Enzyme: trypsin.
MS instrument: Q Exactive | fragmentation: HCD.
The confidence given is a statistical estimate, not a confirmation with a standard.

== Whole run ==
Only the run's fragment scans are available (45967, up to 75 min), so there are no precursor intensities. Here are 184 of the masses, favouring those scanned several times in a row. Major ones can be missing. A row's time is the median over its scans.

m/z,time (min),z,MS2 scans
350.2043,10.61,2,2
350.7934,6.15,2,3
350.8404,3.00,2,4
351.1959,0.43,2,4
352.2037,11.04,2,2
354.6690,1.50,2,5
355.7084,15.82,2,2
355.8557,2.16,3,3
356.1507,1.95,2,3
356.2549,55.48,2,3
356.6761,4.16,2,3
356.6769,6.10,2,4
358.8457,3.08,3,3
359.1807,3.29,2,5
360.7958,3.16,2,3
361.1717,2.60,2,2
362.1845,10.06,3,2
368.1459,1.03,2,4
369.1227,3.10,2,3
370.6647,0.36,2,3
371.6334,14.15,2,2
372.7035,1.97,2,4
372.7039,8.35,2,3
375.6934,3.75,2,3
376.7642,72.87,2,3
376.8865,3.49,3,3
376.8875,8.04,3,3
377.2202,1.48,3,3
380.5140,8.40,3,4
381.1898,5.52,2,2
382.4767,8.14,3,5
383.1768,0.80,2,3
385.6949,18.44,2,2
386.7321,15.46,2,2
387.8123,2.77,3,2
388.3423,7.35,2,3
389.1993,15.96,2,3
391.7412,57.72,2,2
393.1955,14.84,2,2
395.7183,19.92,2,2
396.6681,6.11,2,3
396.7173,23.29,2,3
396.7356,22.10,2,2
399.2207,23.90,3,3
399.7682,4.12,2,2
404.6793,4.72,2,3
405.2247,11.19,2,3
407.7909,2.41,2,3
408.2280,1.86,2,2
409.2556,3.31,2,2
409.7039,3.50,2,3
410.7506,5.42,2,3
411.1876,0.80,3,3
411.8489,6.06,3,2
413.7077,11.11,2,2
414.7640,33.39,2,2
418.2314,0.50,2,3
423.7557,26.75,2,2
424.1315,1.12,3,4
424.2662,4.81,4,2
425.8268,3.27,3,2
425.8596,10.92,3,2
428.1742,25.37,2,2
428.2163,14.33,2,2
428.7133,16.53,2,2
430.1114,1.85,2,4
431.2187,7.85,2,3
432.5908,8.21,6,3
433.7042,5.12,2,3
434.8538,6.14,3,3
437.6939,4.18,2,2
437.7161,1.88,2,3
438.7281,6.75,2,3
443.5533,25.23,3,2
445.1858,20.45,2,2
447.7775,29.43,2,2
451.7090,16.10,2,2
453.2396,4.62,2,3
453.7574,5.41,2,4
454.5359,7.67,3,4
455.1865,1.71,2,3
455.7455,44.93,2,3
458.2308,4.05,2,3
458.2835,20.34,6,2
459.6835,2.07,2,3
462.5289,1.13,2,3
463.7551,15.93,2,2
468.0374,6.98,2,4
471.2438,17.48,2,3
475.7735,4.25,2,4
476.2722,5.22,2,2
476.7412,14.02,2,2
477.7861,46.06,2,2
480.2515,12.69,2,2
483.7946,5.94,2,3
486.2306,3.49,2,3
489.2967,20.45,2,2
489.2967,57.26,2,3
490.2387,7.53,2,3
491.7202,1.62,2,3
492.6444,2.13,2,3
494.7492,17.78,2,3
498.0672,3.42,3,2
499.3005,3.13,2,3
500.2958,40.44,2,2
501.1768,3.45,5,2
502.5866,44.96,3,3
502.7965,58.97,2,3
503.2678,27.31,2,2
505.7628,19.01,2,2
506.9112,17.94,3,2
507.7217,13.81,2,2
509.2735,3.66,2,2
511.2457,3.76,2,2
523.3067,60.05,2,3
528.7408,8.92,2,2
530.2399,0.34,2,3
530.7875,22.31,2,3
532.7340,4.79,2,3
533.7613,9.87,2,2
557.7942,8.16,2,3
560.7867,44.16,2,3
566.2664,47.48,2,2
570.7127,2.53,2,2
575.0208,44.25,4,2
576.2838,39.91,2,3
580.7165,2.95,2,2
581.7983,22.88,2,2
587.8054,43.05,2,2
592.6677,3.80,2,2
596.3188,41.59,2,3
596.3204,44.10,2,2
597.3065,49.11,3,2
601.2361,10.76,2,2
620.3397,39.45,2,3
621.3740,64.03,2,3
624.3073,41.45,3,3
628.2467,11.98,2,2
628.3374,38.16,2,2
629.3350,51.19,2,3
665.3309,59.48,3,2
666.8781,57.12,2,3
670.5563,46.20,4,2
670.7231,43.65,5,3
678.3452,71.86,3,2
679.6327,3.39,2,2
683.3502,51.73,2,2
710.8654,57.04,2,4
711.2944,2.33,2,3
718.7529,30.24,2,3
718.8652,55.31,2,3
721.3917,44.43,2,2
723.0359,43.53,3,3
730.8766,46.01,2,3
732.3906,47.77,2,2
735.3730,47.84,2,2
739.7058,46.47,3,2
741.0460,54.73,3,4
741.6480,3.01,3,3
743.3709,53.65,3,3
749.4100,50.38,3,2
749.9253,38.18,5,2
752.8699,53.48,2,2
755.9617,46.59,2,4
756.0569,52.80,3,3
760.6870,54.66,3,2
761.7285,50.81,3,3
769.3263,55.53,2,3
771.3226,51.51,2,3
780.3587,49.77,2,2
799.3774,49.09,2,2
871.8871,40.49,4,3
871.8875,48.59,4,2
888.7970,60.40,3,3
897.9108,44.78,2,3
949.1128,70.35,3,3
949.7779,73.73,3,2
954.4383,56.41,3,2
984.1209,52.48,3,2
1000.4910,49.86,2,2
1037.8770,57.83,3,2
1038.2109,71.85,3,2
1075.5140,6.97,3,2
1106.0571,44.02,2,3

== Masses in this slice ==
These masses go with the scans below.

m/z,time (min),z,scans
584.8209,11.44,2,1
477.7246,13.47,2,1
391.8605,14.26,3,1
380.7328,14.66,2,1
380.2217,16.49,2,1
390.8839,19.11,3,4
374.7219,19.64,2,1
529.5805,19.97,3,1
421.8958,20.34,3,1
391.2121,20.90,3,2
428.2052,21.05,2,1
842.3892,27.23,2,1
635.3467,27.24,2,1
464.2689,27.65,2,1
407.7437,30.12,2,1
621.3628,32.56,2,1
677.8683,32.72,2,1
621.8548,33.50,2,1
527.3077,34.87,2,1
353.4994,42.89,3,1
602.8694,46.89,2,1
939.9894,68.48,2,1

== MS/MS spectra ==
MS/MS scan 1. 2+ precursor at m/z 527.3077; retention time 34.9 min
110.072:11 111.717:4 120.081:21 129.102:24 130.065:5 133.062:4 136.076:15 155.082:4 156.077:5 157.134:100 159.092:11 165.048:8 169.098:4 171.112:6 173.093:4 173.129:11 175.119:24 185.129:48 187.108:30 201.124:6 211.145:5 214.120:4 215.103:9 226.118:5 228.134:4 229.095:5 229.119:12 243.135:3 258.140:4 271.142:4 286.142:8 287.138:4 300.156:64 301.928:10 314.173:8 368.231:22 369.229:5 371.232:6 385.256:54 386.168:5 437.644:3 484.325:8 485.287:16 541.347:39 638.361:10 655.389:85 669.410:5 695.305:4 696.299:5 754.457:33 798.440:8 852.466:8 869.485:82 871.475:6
Identified fragments: y1 175.12 | y3 385.26 | y4 484.33 | y5 541.35 | y6 655.39 | y7 754.46 | y8 869.49 | b2 185.13 | b3 300.16 | y3-NH3 368.23 | y6-NH3 638.36 | y8-NH3 852.47 | a2 157.13 | internal DV-CO 187.11 | internal LD-CO 201.12 | internal PL 211.15 | internal VN 214.12 | internal DV 215.10 | internal LD 229.12 | internal VNG 271.14 | internal DVNG 386.17
Top hit: ALDVNGVPLR, probability 0.70; else AIDVNGVPLR, probability 0.30

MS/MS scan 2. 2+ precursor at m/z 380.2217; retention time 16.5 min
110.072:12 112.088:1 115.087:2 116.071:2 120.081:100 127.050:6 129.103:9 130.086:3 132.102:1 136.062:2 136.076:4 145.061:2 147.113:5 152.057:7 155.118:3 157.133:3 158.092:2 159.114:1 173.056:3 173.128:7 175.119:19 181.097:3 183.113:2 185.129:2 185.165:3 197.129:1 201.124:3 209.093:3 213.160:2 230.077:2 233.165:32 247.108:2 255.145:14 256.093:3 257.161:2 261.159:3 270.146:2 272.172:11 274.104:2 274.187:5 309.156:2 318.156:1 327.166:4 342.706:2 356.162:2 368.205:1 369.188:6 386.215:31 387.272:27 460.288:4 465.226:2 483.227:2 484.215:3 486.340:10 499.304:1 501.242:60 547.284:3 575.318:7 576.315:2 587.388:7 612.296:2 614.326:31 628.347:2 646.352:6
Identified fragments: y1 175.12 | y2 274.19 | y3 387.27 | y4 486.34 | y5 587.39 | b2 173.06 | b3 274.10 | y1-NH3 158.09 | y2-NH3 257.16 | y6-H2O^2 342.71 | b3-H2O 256.09 | a2 145.06 | immonium R-NH3 112.09
Top hit: GDTVLVR, probability 0.60; else GDTVIVR, probability 0.35

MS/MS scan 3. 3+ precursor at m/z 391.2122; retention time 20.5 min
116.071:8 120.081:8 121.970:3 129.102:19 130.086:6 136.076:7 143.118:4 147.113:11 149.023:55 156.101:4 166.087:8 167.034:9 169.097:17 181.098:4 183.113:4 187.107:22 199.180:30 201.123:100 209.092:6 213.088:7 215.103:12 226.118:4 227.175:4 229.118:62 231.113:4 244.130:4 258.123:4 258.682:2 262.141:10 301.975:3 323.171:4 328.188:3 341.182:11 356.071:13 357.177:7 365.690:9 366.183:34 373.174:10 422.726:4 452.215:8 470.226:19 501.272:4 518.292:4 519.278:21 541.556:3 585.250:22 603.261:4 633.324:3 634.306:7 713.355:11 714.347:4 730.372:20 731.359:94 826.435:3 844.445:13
Identified fragments: y1 147.11 | y2 262.14 | y4 519.28 | y5 634.31 | y6 731.36 | y6^2 366.18 | y7 844.45 | y7^2 422.73 | b2 215.10 | b3 328.19 | y1-H2O 129.10 | y1-NH3 130.09 | y2-H2O 244.13 | y3-H2O 373.17 | y4-H2O 501.27 | y6-H2O 713.36 | y6-H2O^2 357.18 | y7-H2O 826.44 | a2 187.11 | internal PDK 341.18 | internal PDKE 470.23 | internal PDKEN(+0.98) 585.25
Top hit: VDIIPDKEN(+0.98)K, probability 0.99

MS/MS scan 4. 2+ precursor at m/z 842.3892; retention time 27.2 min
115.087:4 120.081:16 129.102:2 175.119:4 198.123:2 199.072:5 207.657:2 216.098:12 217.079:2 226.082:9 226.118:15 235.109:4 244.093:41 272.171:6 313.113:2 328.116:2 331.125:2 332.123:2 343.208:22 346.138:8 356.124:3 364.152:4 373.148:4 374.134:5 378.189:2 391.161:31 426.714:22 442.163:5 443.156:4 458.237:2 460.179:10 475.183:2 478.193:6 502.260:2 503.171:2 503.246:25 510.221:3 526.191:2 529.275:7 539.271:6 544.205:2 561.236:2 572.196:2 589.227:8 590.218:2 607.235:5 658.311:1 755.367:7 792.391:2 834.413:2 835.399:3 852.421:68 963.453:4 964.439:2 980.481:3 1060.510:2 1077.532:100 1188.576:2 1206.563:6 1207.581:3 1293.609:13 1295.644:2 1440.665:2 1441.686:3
Identified fragments: y1 175.12 | y2 272.17 | y3 343.21 | y4 458.24 | y5 529.28 | y6 658.31 | y7 755.37 | y7^2 378.19 | y8 852.42 | y8^2 426.71 | y9 980.48 | y10 1077.53 | y10^2 539.27 | y11 1206.56 | y12 1293.61 | y13 1440.67 | b2 244.09 | b3 391.16 | b4 478.19 | b5 607.24 | y8-H2O 834.41 | y8-NH3 835.40 | y9-NH3 963.45 | y10-NH3 1060.51 | y11-H2O 1188.58 | b2-H2O 226.08 | b3-H2O 373.15 | b3-NH3 374.13 | b4-H2O 460.18 | b5-H2O 589.23 | a2 216.10 | internal PQ-CO 198.12 | internal PQ 226.12 | internal FS 235.11 | internal EFS-H2O 346.14 | internal EFS 364.15 | internal PPEAD 510.22 | immonium F 120.08
Top hit: NEFSEPQPPEADAPR, probability 0.99

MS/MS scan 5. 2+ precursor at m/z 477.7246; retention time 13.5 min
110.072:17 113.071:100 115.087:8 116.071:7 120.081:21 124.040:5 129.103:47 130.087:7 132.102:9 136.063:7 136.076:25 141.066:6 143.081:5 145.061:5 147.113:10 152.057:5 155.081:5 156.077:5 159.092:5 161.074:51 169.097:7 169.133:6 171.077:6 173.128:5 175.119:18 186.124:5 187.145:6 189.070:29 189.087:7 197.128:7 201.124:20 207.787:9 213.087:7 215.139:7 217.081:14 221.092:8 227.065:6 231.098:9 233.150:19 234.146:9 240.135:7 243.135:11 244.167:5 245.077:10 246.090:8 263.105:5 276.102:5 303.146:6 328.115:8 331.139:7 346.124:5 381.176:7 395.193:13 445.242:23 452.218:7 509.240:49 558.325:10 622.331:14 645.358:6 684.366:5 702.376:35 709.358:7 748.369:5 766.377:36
Identified fragments: y1 147.11 | y2 234.15 | y3 381.18 | y4 452.22 | y5 509.24 | y6 622.33 | y7 709.36 | y8 766.38 | b2 189.07 | b3 246.09 | y1-H2O 129.10 | y1-NH3 130.09 | y5-CH4SO 445.24 | y6-CH4SO 558.33 | y7-CH4SO 645.36 | y8-CH4SO 702.38 | y8-H2O 748.37 | a2 161.07 | internal MGS 276.10
Top hit: GMGSLGAM(+15.99)SK, probability 0.99

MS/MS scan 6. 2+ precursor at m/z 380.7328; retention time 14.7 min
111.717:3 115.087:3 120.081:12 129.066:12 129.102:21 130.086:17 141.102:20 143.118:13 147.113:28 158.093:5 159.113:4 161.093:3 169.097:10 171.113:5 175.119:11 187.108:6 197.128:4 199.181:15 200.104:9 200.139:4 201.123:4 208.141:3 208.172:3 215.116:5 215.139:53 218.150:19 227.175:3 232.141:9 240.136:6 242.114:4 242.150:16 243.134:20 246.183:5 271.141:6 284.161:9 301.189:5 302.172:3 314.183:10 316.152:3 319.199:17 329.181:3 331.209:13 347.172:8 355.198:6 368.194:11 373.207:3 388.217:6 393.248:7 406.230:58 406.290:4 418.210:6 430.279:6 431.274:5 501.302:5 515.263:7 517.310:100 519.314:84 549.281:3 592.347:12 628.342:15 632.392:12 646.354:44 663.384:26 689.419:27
Identified fragments: y1 147.11 | y2 218.15 | y3 319.20 | y4 406.23 | y5 519.31 | y6 632.39 | y7 689.42 | b2 129.07 | b3 242.15 | y1-H2O 129.10 | y1-NH3 130.09 | y2-H2O 200.14 | y2-NH3 201.12 | y3-H2O 301.19 | y3-NH3 302.17 | y4-H2O 388.22 | y5-H2O 501.30 | internal ISTA 373.21
Top hit: AGIISTAK, probability 0.99

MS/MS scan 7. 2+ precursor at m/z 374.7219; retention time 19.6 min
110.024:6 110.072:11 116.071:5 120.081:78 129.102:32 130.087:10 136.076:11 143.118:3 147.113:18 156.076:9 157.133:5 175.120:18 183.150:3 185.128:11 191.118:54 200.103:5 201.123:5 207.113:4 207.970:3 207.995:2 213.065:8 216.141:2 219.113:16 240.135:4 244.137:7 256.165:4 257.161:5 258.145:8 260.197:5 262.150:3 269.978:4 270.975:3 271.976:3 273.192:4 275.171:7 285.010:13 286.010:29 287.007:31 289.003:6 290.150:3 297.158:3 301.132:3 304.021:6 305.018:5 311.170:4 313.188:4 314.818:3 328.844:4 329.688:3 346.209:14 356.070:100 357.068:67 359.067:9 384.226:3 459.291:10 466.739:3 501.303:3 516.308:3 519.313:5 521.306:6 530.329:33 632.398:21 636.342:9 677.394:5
Identified fragments: y1 147.11 | y2 275.17 | y3 346.21 | y4 459.29 | y5 530.33 | y6 677.39 | b2 219.11 | b3 290.15 | y1-H2O 129.10 | y1-NH3 130.09 | y2-H2O 257.16 | y2-NH3 258.15 | a2 191.12 | internal ALA 256.17 | internal LAQ 313.19 | internal ALAQ 384.23 | immonium F 120.08
Top hit: AFALAQK, probability 0.99

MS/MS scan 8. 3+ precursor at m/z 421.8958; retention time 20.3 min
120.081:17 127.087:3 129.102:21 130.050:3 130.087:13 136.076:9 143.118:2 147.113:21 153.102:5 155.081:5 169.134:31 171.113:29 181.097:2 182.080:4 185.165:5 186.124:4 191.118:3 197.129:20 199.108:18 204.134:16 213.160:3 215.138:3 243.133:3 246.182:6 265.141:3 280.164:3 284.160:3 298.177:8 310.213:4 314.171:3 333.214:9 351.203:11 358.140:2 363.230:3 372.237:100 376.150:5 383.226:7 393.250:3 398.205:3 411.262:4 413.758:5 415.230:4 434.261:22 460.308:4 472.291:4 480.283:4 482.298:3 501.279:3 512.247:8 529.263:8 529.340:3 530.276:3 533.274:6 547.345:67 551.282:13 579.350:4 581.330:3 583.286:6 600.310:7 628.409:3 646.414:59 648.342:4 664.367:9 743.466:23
Identified fragments: y1 147.11 | y2 204.13 | y3 351.20 | y5 551.28 | y6 664.37 | b4 415.23 | b5^2 265.14 | b6 600.31 | y1-H2O 129.10 | y1-NH3 130.09 | y2-H2O 186.12 | y5-H2O 533.27 | b4-NH3 398.21 | b5-NH3 512.25 | b6-NH3 583.29 | internal ALE 314.17 | immonium F 120.08
Top hit: KASQNALEAFGK, probability 0.99

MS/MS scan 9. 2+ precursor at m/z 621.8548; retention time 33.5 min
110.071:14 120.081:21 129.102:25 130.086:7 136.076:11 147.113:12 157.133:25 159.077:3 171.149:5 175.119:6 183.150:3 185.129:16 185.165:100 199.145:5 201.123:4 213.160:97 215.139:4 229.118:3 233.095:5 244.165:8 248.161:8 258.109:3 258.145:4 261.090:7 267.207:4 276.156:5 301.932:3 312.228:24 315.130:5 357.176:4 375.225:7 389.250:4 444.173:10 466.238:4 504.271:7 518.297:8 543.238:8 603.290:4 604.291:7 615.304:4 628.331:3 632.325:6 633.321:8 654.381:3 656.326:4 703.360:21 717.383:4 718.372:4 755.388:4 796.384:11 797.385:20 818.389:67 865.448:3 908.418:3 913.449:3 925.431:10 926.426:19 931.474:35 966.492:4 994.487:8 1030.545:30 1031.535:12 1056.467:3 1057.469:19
Identified fragments: y1 147.11 | y2 276.16 | y3 375.23 | y4 504.27 | y5 632.33 | y6 703.36 | y7 818.39 | y8 931.47 | y8^2 466.24 | y9 1030.55 | b2 213.16 | b3 312.23 | y1-H2O 129.10 | y1-NH3 130.09 | y2-H2O 258.15 | y5-NH3 615.30 | a2 185.17 | internal VV-CO 171.15 | internal VV 199.15 | internal LN(+0.98)-CO 201.12 | internal LN(+0.98) 229.12 | internal QE 258.11 | internal N(+0.98)AQ 315.13 | internal QEV 357.18 | internal N(+0.98)AQE 444.17
Top hit: LVVLN(+0.98)AQEVEK, probability 0.99

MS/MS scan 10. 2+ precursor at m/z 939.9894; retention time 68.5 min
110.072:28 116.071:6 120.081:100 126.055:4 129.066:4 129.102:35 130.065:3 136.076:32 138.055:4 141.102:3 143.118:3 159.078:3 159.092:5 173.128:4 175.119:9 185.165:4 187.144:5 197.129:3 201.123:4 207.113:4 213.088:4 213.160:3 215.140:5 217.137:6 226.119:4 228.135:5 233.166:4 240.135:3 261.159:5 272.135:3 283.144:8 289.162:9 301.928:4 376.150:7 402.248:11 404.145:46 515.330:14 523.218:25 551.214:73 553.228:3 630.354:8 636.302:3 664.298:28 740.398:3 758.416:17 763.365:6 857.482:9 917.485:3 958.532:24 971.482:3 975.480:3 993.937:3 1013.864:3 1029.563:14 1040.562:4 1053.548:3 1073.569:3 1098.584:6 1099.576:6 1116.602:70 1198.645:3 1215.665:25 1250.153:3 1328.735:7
Identified fragments: y1 175.12 | y2 289.16 | y3 402.25 | y4 515.33 | y5 630.35 | y6 758.42 | y7 857.48 | y8 958.53 | y9 1029.56 | y10 1116.60 | y11 1215.67 | b3 404.15 | b4 551.21 | b5 664.30 | b6 763.37 | y2-NH3 272.14 | y10-H2O 1098.58 | y10-NH3 1099.58 | y11-NH3 1198.65 | a2 213.09 | a3 376.15 | a4 523.22 | a5 636.30 | internal SA 159.08 | internal TV-CO 173.13 | internal LV-CO 185.17 | internal TV 201.12 | internal LV 213.16 | internal VQ 228.14 | internal FL-CO 233.17 | internal FL 261.16 | immonium F 120.08 | immonium Y 136.08
Top hit: (-17.03)-QEYFLVSATVQDILNR, probability 0.99

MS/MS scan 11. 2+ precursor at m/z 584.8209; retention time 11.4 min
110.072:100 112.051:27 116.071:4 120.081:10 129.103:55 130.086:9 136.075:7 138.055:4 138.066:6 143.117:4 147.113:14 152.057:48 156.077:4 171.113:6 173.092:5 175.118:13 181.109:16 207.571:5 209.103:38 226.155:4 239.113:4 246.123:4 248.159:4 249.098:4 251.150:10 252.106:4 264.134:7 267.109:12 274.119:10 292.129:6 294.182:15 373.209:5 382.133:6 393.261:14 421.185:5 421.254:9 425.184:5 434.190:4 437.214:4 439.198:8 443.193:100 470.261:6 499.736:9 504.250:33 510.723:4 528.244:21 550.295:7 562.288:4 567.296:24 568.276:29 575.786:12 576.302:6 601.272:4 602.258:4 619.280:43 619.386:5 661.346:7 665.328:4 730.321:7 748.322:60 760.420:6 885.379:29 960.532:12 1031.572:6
Identified fragments: y1 147.11 | y2 248.16 | y5 562.29 | y6 661.35 | y7 760.42 | y9 960.53 | y10 1031.57 | b2 209.10 | y1-H2O 129.10 | y1-NH3 130.09 | a2 181.11 | precursor-NH3^2 576.30 | immonium H 110.07
Top hit: HATVVVDQATK, probability 0.99
Likely also present: LGIHEDSQNR (2+, m/z 584.79): b2 171.11 | y1 175.12 | b4 421.25 | y4 504.25 | b5 550.30 | y5 619.28 | b6 665.33 | y6 748.32 | y7 885.38

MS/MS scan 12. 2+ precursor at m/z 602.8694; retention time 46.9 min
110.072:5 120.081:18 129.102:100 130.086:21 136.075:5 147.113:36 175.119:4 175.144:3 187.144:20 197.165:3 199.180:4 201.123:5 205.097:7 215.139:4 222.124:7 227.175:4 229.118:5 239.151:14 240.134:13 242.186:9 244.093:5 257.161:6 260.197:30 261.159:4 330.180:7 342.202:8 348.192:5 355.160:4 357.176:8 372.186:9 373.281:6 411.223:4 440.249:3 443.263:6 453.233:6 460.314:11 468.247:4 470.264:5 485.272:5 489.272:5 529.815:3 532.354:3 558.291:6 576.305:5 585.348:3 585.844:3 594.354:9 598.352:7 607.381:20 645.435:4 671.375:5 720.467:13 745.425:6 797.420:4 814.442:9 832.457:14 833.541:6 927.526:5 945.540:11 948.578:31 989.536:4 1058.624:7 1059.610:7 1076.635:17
Identified fragments: y1 147.11 | y2 260.20 | y3 373.28 | y4 460.31 | y5 607.38 | y6 720.47 | y8 948.58 | y9 1076.64 | b2 257.16 | b3 372.19 | b4 485.27 | b5 598.35 | b6 745.43 | b7 832.46 | b8 945.54 | b9 1058.62 | b9^2 529.82 | y1-H2O 129.10 | y1-NH3 130.09 | y2-H2O 242.19 | y9-NH3 1059.61 | b2-H2O 239.15 | b2-NH3 240.13 | b3-NH3 355.16 | b4-NH3 468.25 | b7-H2O 814.44 | b8-H2O 927.53 | precursor-NH3^2 594.35 | internal II-CO 199.18 | internal SI 201.12 | internal II 227.18 | internal DI 229.12 | internal QD 244.09 | internal IF 261.16 | internal IFS-H2O 330.18 | internal DII 342.20 | internal IFS 348.19 | internal QDI 357.18 | internal QDII 470.26 | internal DIIF 489.27 | immonium F 120.08
Top hit: KQDIIFSILK, probability 0.99

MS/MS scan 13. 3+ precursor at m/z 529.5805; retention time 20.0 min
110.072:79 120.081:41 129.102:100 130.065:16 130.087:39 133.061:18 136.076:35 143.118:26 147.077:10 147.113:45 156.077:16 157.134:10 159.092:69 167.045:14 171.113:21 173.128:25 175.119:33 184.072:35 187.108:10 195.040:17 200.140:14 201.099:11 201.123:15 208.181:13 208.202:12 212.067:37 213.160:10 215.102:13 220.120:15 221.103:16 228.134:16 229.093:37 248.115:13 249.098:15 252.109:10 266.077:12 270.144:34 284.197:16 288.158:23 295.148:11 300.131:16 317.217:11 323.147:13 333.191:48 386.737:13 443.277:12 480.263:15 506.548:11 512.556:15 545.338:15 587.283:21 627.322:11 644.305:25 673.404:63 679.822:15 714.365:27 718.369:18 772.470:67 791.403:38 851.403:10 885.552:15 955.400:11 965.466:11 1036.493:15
Identified fragments: y1 147.11 | y2 333.19 | y3 480.26 | y4 627.32 | y5 714.37 | y7 965.47 | y8 1036.49 | y9^2 587.28 | y11^2 644.31 | y12^2 679.82 | b2 229.09 | b3 300.13 | y1-H2O 129.10 | y1-NH3 130.09 | b2-NH3 212.07 | a2 201.10 | internal GGH 252.11 | internal HAN 323.15 | immonium H 110.07 | immonium F 120.08 | immonium W 159.09
Top hit: NNAGGHANHSFFWK, probability 0.99

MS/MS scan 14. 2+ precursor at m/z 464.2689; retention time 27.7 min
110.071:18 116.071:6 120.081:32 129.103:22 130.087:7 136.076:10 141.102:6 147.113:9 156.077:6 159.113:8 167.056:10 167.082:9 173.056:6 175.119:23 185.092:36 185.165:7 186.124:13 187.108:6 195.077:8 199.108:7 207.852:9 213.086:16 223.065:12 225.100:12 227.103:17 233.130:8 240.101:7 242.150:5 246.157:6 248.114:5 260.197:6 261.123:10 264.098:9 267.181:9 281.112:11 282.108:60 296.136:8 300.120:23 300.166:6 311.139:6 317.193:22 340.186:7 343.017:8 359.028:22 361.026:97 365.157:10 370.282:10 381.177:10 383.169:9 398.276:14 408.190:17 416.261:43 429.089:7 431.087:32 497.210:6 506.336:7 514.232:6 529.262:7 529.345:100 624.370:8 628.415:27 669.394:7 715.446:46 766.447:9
Identified fragments: y1 175.12 | y2 246.16 | y3 317.19 | y4 416.26 | y5 529.35 | y6 628.42 | y7 715.45 | b2 213.09 | b3 300.12 | y3-NH3 300.17 | b2-H2O 195.08 | b3-H2O 282.11 | b4-H2O 381.18 | a2 185.09 | internal SV-CO 159.11 | internal SV 187.11 | internal VAA 242.15
Top hit: DPSVLVAAR, probability 0.99

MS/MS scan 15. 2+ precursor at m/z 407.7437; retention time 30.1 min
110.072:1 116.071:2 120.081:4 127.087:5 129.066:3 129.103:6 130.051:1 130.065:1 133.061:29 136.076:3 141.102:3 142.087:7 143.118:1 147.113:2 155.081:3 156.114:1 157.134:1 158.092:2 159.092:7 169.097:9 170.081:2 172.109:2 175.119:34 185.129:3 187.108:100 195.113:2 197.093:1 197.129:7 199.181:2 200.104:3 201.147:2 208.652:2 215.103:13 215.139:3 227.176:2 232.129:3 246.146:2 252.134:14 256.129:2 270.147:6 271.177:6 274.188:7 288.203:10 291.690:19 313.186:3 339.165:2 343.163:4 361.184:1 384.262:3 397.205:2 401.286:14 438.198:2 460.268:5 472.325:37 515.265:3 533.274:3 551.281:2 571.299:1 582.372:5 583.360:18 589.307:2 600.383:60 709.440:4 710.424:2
Identified fragments: y1 175.12 | y2 288.20 | y3 401.29 | y4 472.33 | y5 600.38 | b2 215.10 | b3 343.16 | y1-NH3 158.09 | y2-NH3 271.18 | y3-NH3 384.26 | y5-NH3 583.36 | b2-H2O 197.09 | a2 187.11 | internal AL-CO 157.13 | internal QA-CO 172.11 | internal AL 185.13 | internal LI-CO 199.18 | internal QA 200.10 | internal LI 227.18 | internal QAL 313.19
Top hit: DVQALIR, probability 0.95

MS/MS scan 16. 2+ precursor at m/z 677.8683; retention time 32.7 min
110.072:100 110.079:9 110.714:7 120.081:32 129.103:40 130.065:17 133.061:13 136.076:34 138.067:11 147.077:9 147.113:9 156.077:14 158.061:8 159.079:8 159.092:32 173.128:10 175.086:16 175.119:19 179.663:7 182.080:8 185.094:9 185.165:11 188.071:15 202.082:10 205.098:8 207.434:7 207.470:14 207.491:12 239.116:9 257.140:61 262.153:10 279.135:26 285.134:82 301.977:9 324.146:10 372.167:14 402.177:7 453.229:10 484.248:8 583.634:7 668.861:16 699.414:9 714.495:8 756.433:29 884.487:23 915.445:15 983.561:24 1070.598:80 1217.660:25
Identified fragments: y1 175.12 | y2 262.15 | y6 699.41 | y7 756.43 | y8 884.49 | y9 983.56 | y10 1070.60 | y11 1217.66 | b2 285.13 | b3 372.17 | b4-H2O 453.23 | a2 257.14 | precursor-H2O^2 668.86 | immonium H 110.07 | immonium F 120.08
Top hit: HFSVQGPLNISR, probability 0.99

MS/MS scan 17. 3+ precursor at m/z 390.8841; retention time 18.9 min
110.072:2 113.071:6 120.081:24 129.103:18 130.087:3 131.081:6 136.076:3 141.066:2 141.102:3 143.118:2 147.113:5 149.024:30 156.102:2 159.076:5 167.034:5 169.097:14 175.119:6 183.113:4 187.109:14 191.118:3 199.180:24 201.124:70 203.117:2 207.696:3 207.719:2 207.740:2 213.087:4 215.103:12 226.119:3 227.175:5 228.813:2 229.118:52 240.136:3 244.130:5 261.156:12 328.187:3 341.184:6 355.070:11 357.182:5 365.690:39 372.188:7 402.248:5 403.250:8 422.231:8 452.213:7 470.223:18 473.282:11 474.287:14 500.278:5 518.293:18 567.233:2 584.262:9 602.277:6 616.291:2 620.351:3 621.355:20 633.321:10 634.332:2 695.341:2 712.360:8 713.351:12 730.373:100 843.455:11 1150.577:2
Against scan 3, this peptide measures about 0.98 Da lighter. Recurring here: scan 3's b2, b3 and y1. Moved by the same mass, divided by the ion's charge: that scan's y2 to 261.16, y4 to 518.29, y5 to 633.32, y6 to 730.37, y6^2 to 365.69.
Identified fragments: y1 147.11 | y2 261.16 | y2^2 131.08 | y4 518.29 | y5 633.32 | y6 730.37 | y6^2 365.69 | y7 843.46 | y7^2 422.23 | b2 215.10 | b3 328.19 | y1-H2O 129.10 | y1-NH3 130.09 | y2-NH3 244.13 | y3-H2O 372.19 | y4-H2O 500.28 | y5-NH3 616.29 | y6-H2O 712.36 | y6-NH3 713.35 | a2 187.11 | internal PDK 341.18 | internal PDKE 470.22
Top hit: VDIIPDKENK, probability 0.99

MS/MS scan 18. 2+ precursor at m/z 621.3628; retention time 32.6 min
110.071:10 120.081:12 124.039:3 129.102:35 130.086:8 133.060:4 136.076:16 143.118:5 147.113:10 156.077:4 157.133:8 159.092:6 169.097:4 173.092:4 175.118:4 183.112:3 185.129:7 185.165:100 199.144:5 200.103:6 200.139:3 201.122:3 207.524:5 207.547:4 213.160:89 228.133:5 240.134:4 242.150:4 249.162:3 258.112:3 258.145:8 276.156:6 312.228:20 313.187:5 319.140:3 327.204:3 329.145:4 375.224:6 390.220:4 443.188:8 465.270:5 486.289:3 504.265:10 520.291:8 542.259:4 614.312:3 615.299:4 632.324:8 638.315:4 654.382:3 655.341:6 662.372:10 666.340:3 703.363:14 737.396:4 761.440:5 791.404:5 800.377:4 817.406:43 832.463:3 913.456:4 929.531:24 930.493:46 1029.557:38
Relative to scan 9, the neutral mass is about 0.98 Da lighter. Recurring here: that scan's b2, b3, y1, y2, y3, y4, y5 and y6. Moved by the same mass: that scan's y7 to 817.41, y8 to 930.49, y9 to 1029.56.
Identified fragments: y1 147.11 | y2 276.16 | y3 375.22 | y4 504.27 | y5 632.32 | y6 703.36 | y7 817.41 | y8 930.49 | y9 1029.56 | b2 213.16 | b3 312.23 | y1-H2O 129.10 | y1-NH3 130.09 | y2-H2O 258.15 | y5-H2O 614.31 | y5-NH3 615.30 | y7-NH3 800.38 | y8-NH3 913.46 | a2 185.17 | internal VV 199.14 | internal AQ 200.10 | internal LN-CO 200.14 | internal LN 228.13 | internal VLN 327.20 | internal AQE 329.15 | internal NAQE 443.19
Top hit: LVVLNAQEVEK, probability 0.99

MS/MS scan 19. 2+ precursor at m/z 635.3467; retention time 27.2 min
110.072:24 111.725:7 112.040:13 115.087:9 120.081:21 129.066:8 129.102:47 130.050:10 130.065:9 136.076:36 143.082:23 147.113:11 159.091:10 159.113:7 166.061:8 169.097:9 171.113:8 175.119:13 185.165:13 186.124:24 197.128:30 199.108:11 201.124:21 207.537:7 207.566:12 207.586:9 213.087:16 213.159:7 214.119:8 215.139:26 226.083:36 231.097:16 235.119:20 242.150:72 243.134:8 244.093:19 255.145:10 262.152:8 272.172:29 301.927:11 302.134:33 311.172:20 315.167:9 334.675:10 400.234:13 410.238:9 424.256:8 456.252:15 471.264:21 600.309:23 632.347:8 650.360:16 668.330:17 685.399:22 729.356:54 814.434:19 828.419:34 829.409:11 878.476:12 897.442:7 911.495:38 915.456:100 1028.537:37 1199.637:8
Identified fragments: y1 175.12 | y2 272.17 | y3 400.23 | y4 471.26 | y5 600.31 | y6 729.36 | y7 828.42 | y8 915.46 | y9 1028.54 | b2 143.08 | b3 242.15 | y2-NH3 255.15 | y8-H2O 897.44 | b5-H2O 424.26 | a2 115.09
Top hit: AAVLSVEEAQPR, probability 0.99

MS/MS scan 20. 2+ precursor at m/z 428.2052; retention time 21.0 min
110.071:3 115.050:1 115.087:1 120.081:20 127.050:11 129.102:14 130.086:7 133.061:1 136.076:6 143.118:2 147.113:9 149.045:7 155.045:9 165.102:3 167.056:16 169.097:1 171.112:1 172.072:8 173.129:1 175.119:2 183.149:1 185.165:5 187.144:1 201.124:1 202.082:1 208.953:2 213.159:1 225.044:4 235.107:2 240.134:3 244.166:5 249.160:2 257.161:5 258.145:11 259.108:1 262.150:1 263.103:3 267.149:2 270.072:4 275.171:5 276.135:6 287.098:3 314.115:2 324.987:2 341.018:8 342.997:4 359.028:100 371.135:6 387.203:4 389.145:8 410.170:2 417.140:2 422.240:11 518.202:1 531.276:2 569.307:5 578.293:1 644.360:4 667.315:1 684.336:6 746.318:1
Identified fragments: y1 147.11 | y2 275.17 | y3 422.24 | y4 569.31 | y5 684.34 | b2 172.07 | b3 287.10 | y1-H2O 129.10 | y1-NH3 130.09 | y2-H2O 257.16 | y2-NH3 258.15 | b2-NH3 155.05 | b3-NH3 270.07 | b4-NH3 417.14 | internal DFF 410.17 | immonium F 120.08
Top hit: GNDFFQK, probability 0.99

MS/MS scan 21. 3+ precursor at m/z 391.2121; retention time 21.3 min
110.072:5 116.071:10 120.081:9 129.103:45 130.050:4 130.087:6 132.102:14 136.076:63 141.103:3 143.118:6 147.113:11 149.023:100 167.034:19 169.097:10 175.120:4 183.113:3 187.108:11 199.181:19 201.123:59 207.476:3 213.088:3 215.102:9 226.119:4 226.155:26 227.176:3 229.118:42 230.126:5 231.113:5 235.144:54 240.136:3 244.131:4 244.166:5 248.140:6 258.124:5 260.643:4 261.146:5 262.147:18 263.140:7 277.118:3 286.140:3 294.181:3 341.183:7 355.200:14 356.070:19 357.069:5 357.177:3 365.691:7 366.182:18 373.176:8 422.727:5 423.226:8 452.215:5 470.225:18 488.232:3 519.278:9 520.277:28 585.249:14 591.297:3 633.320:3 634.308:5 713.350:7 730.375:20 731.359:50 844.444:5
The same precursor as scan 3. Shared peaks include scan 3's b2, y1, y4, y5, y6, y6^2, y7 and y7^2.
Identified fragments: y1 147.11 | y4 519.28 | y5 634.31 | y6 731.36 | y6^2 366.18 | y7 844.44 | y7^2 422.73 | b2 215.10 | y1-H2O 129.10 | y1-NH3 130.09 | y2-H2O 244.13 | y3-H2O 373.18 | y6-H2O 713.35 | y6-H2O^2 357.18 | a2 187.11
Top hit: VDIIPDKEN(+0.98)K, probability 0.99

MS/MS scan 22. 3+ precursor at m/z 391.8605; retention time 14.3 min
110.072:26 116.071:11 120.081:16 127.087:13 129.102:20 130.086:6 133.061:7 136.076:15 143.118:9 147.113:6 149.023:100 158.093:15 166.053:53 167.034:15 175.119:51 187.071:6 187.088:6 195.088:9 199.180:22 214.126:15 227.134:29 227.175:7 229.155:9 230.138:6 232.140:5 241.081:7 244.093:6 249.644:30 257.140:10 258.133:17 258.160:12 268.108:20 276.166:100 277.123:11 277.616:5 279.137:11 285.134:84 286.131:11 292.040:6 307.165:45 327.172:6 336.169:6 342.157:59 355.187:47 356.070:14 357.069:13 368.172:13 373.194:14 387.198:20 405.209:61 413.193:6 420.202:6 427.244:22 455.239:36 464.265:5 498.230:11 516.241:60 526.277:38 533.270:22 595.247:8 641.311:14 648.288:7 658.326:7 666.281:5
Identified fragments: y1 175.12 | y2 276.17 | y3 405.21 | y4 533.27 | y5 648.29 | b2 285.13 | b3 342.16 | b4 455.24 | b5 526.28 | b6 641.31 | y1-NH3 158.09 | y2-H2O 258.16 | y3-H2O 387.20 | y4-NH3 516.24 | y4-H2O^2 258.13 | a2 257.14 | a4 427.24 | internal AD 187.07 | internal HG 195.09 | internal DQ 244.09 | immonium H 110.07 | immonium F 120.08
Top hit: FHGLADQETR, probability 0.99

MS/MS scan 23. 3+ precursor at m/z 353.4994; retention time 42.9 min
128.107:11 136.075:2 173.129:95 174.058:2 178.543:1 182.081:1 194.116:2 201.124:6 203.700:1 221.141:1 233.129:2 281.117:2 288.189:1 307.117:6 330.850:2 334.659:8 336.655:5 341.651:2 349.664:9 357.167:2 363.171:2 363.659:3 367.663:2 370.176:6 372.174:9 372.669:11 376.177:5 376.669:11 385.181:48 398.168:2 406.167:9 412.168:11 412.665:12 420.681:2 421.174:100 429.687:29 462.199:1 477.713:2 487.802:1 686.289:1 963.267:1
Identified fragments: no assignments
Top hit: no reliable match

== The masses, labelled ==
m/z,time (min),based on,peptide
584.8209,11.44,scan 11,HATVVVDQATK
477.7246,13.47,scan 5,GMGSLGAM(+15.99)SK
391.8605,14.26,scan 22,FHGLADQETR
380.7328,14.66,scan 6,AGIISTAK
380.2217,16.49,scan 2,GDTVLVR (I or L uncertain)
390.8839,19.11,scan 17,VDIIPDKENK
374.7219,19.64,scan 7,AFALAQK
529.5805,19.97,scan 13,NNAGGHANHSFFWK
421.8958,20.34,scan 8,KASQNALEAFGK
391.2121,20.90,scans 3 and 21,VDIIPDKEN(+0.98)K
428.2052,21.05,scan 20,GNDFFQK
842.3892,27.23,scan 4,NEFSEPQPPEADAPR
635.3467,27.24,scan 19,AAVLSVEEAQPR
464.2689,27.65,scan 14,DPSVLVAAR
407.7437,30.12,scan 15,DVQALIR
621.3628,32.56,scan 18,LVVLNAQEVEK
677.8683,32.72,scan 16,HFSVQGPLNISR
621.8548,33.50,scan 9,LVVLN(+0.98)AQEVEK
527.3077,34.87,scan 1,ALDVNGVPLR (I or L uncertain)
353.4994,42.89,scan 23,unassigned
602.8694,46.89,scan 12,KQDIIFSILK
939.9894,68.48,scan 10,(-17.03)-QEYFLVSATVQDILNR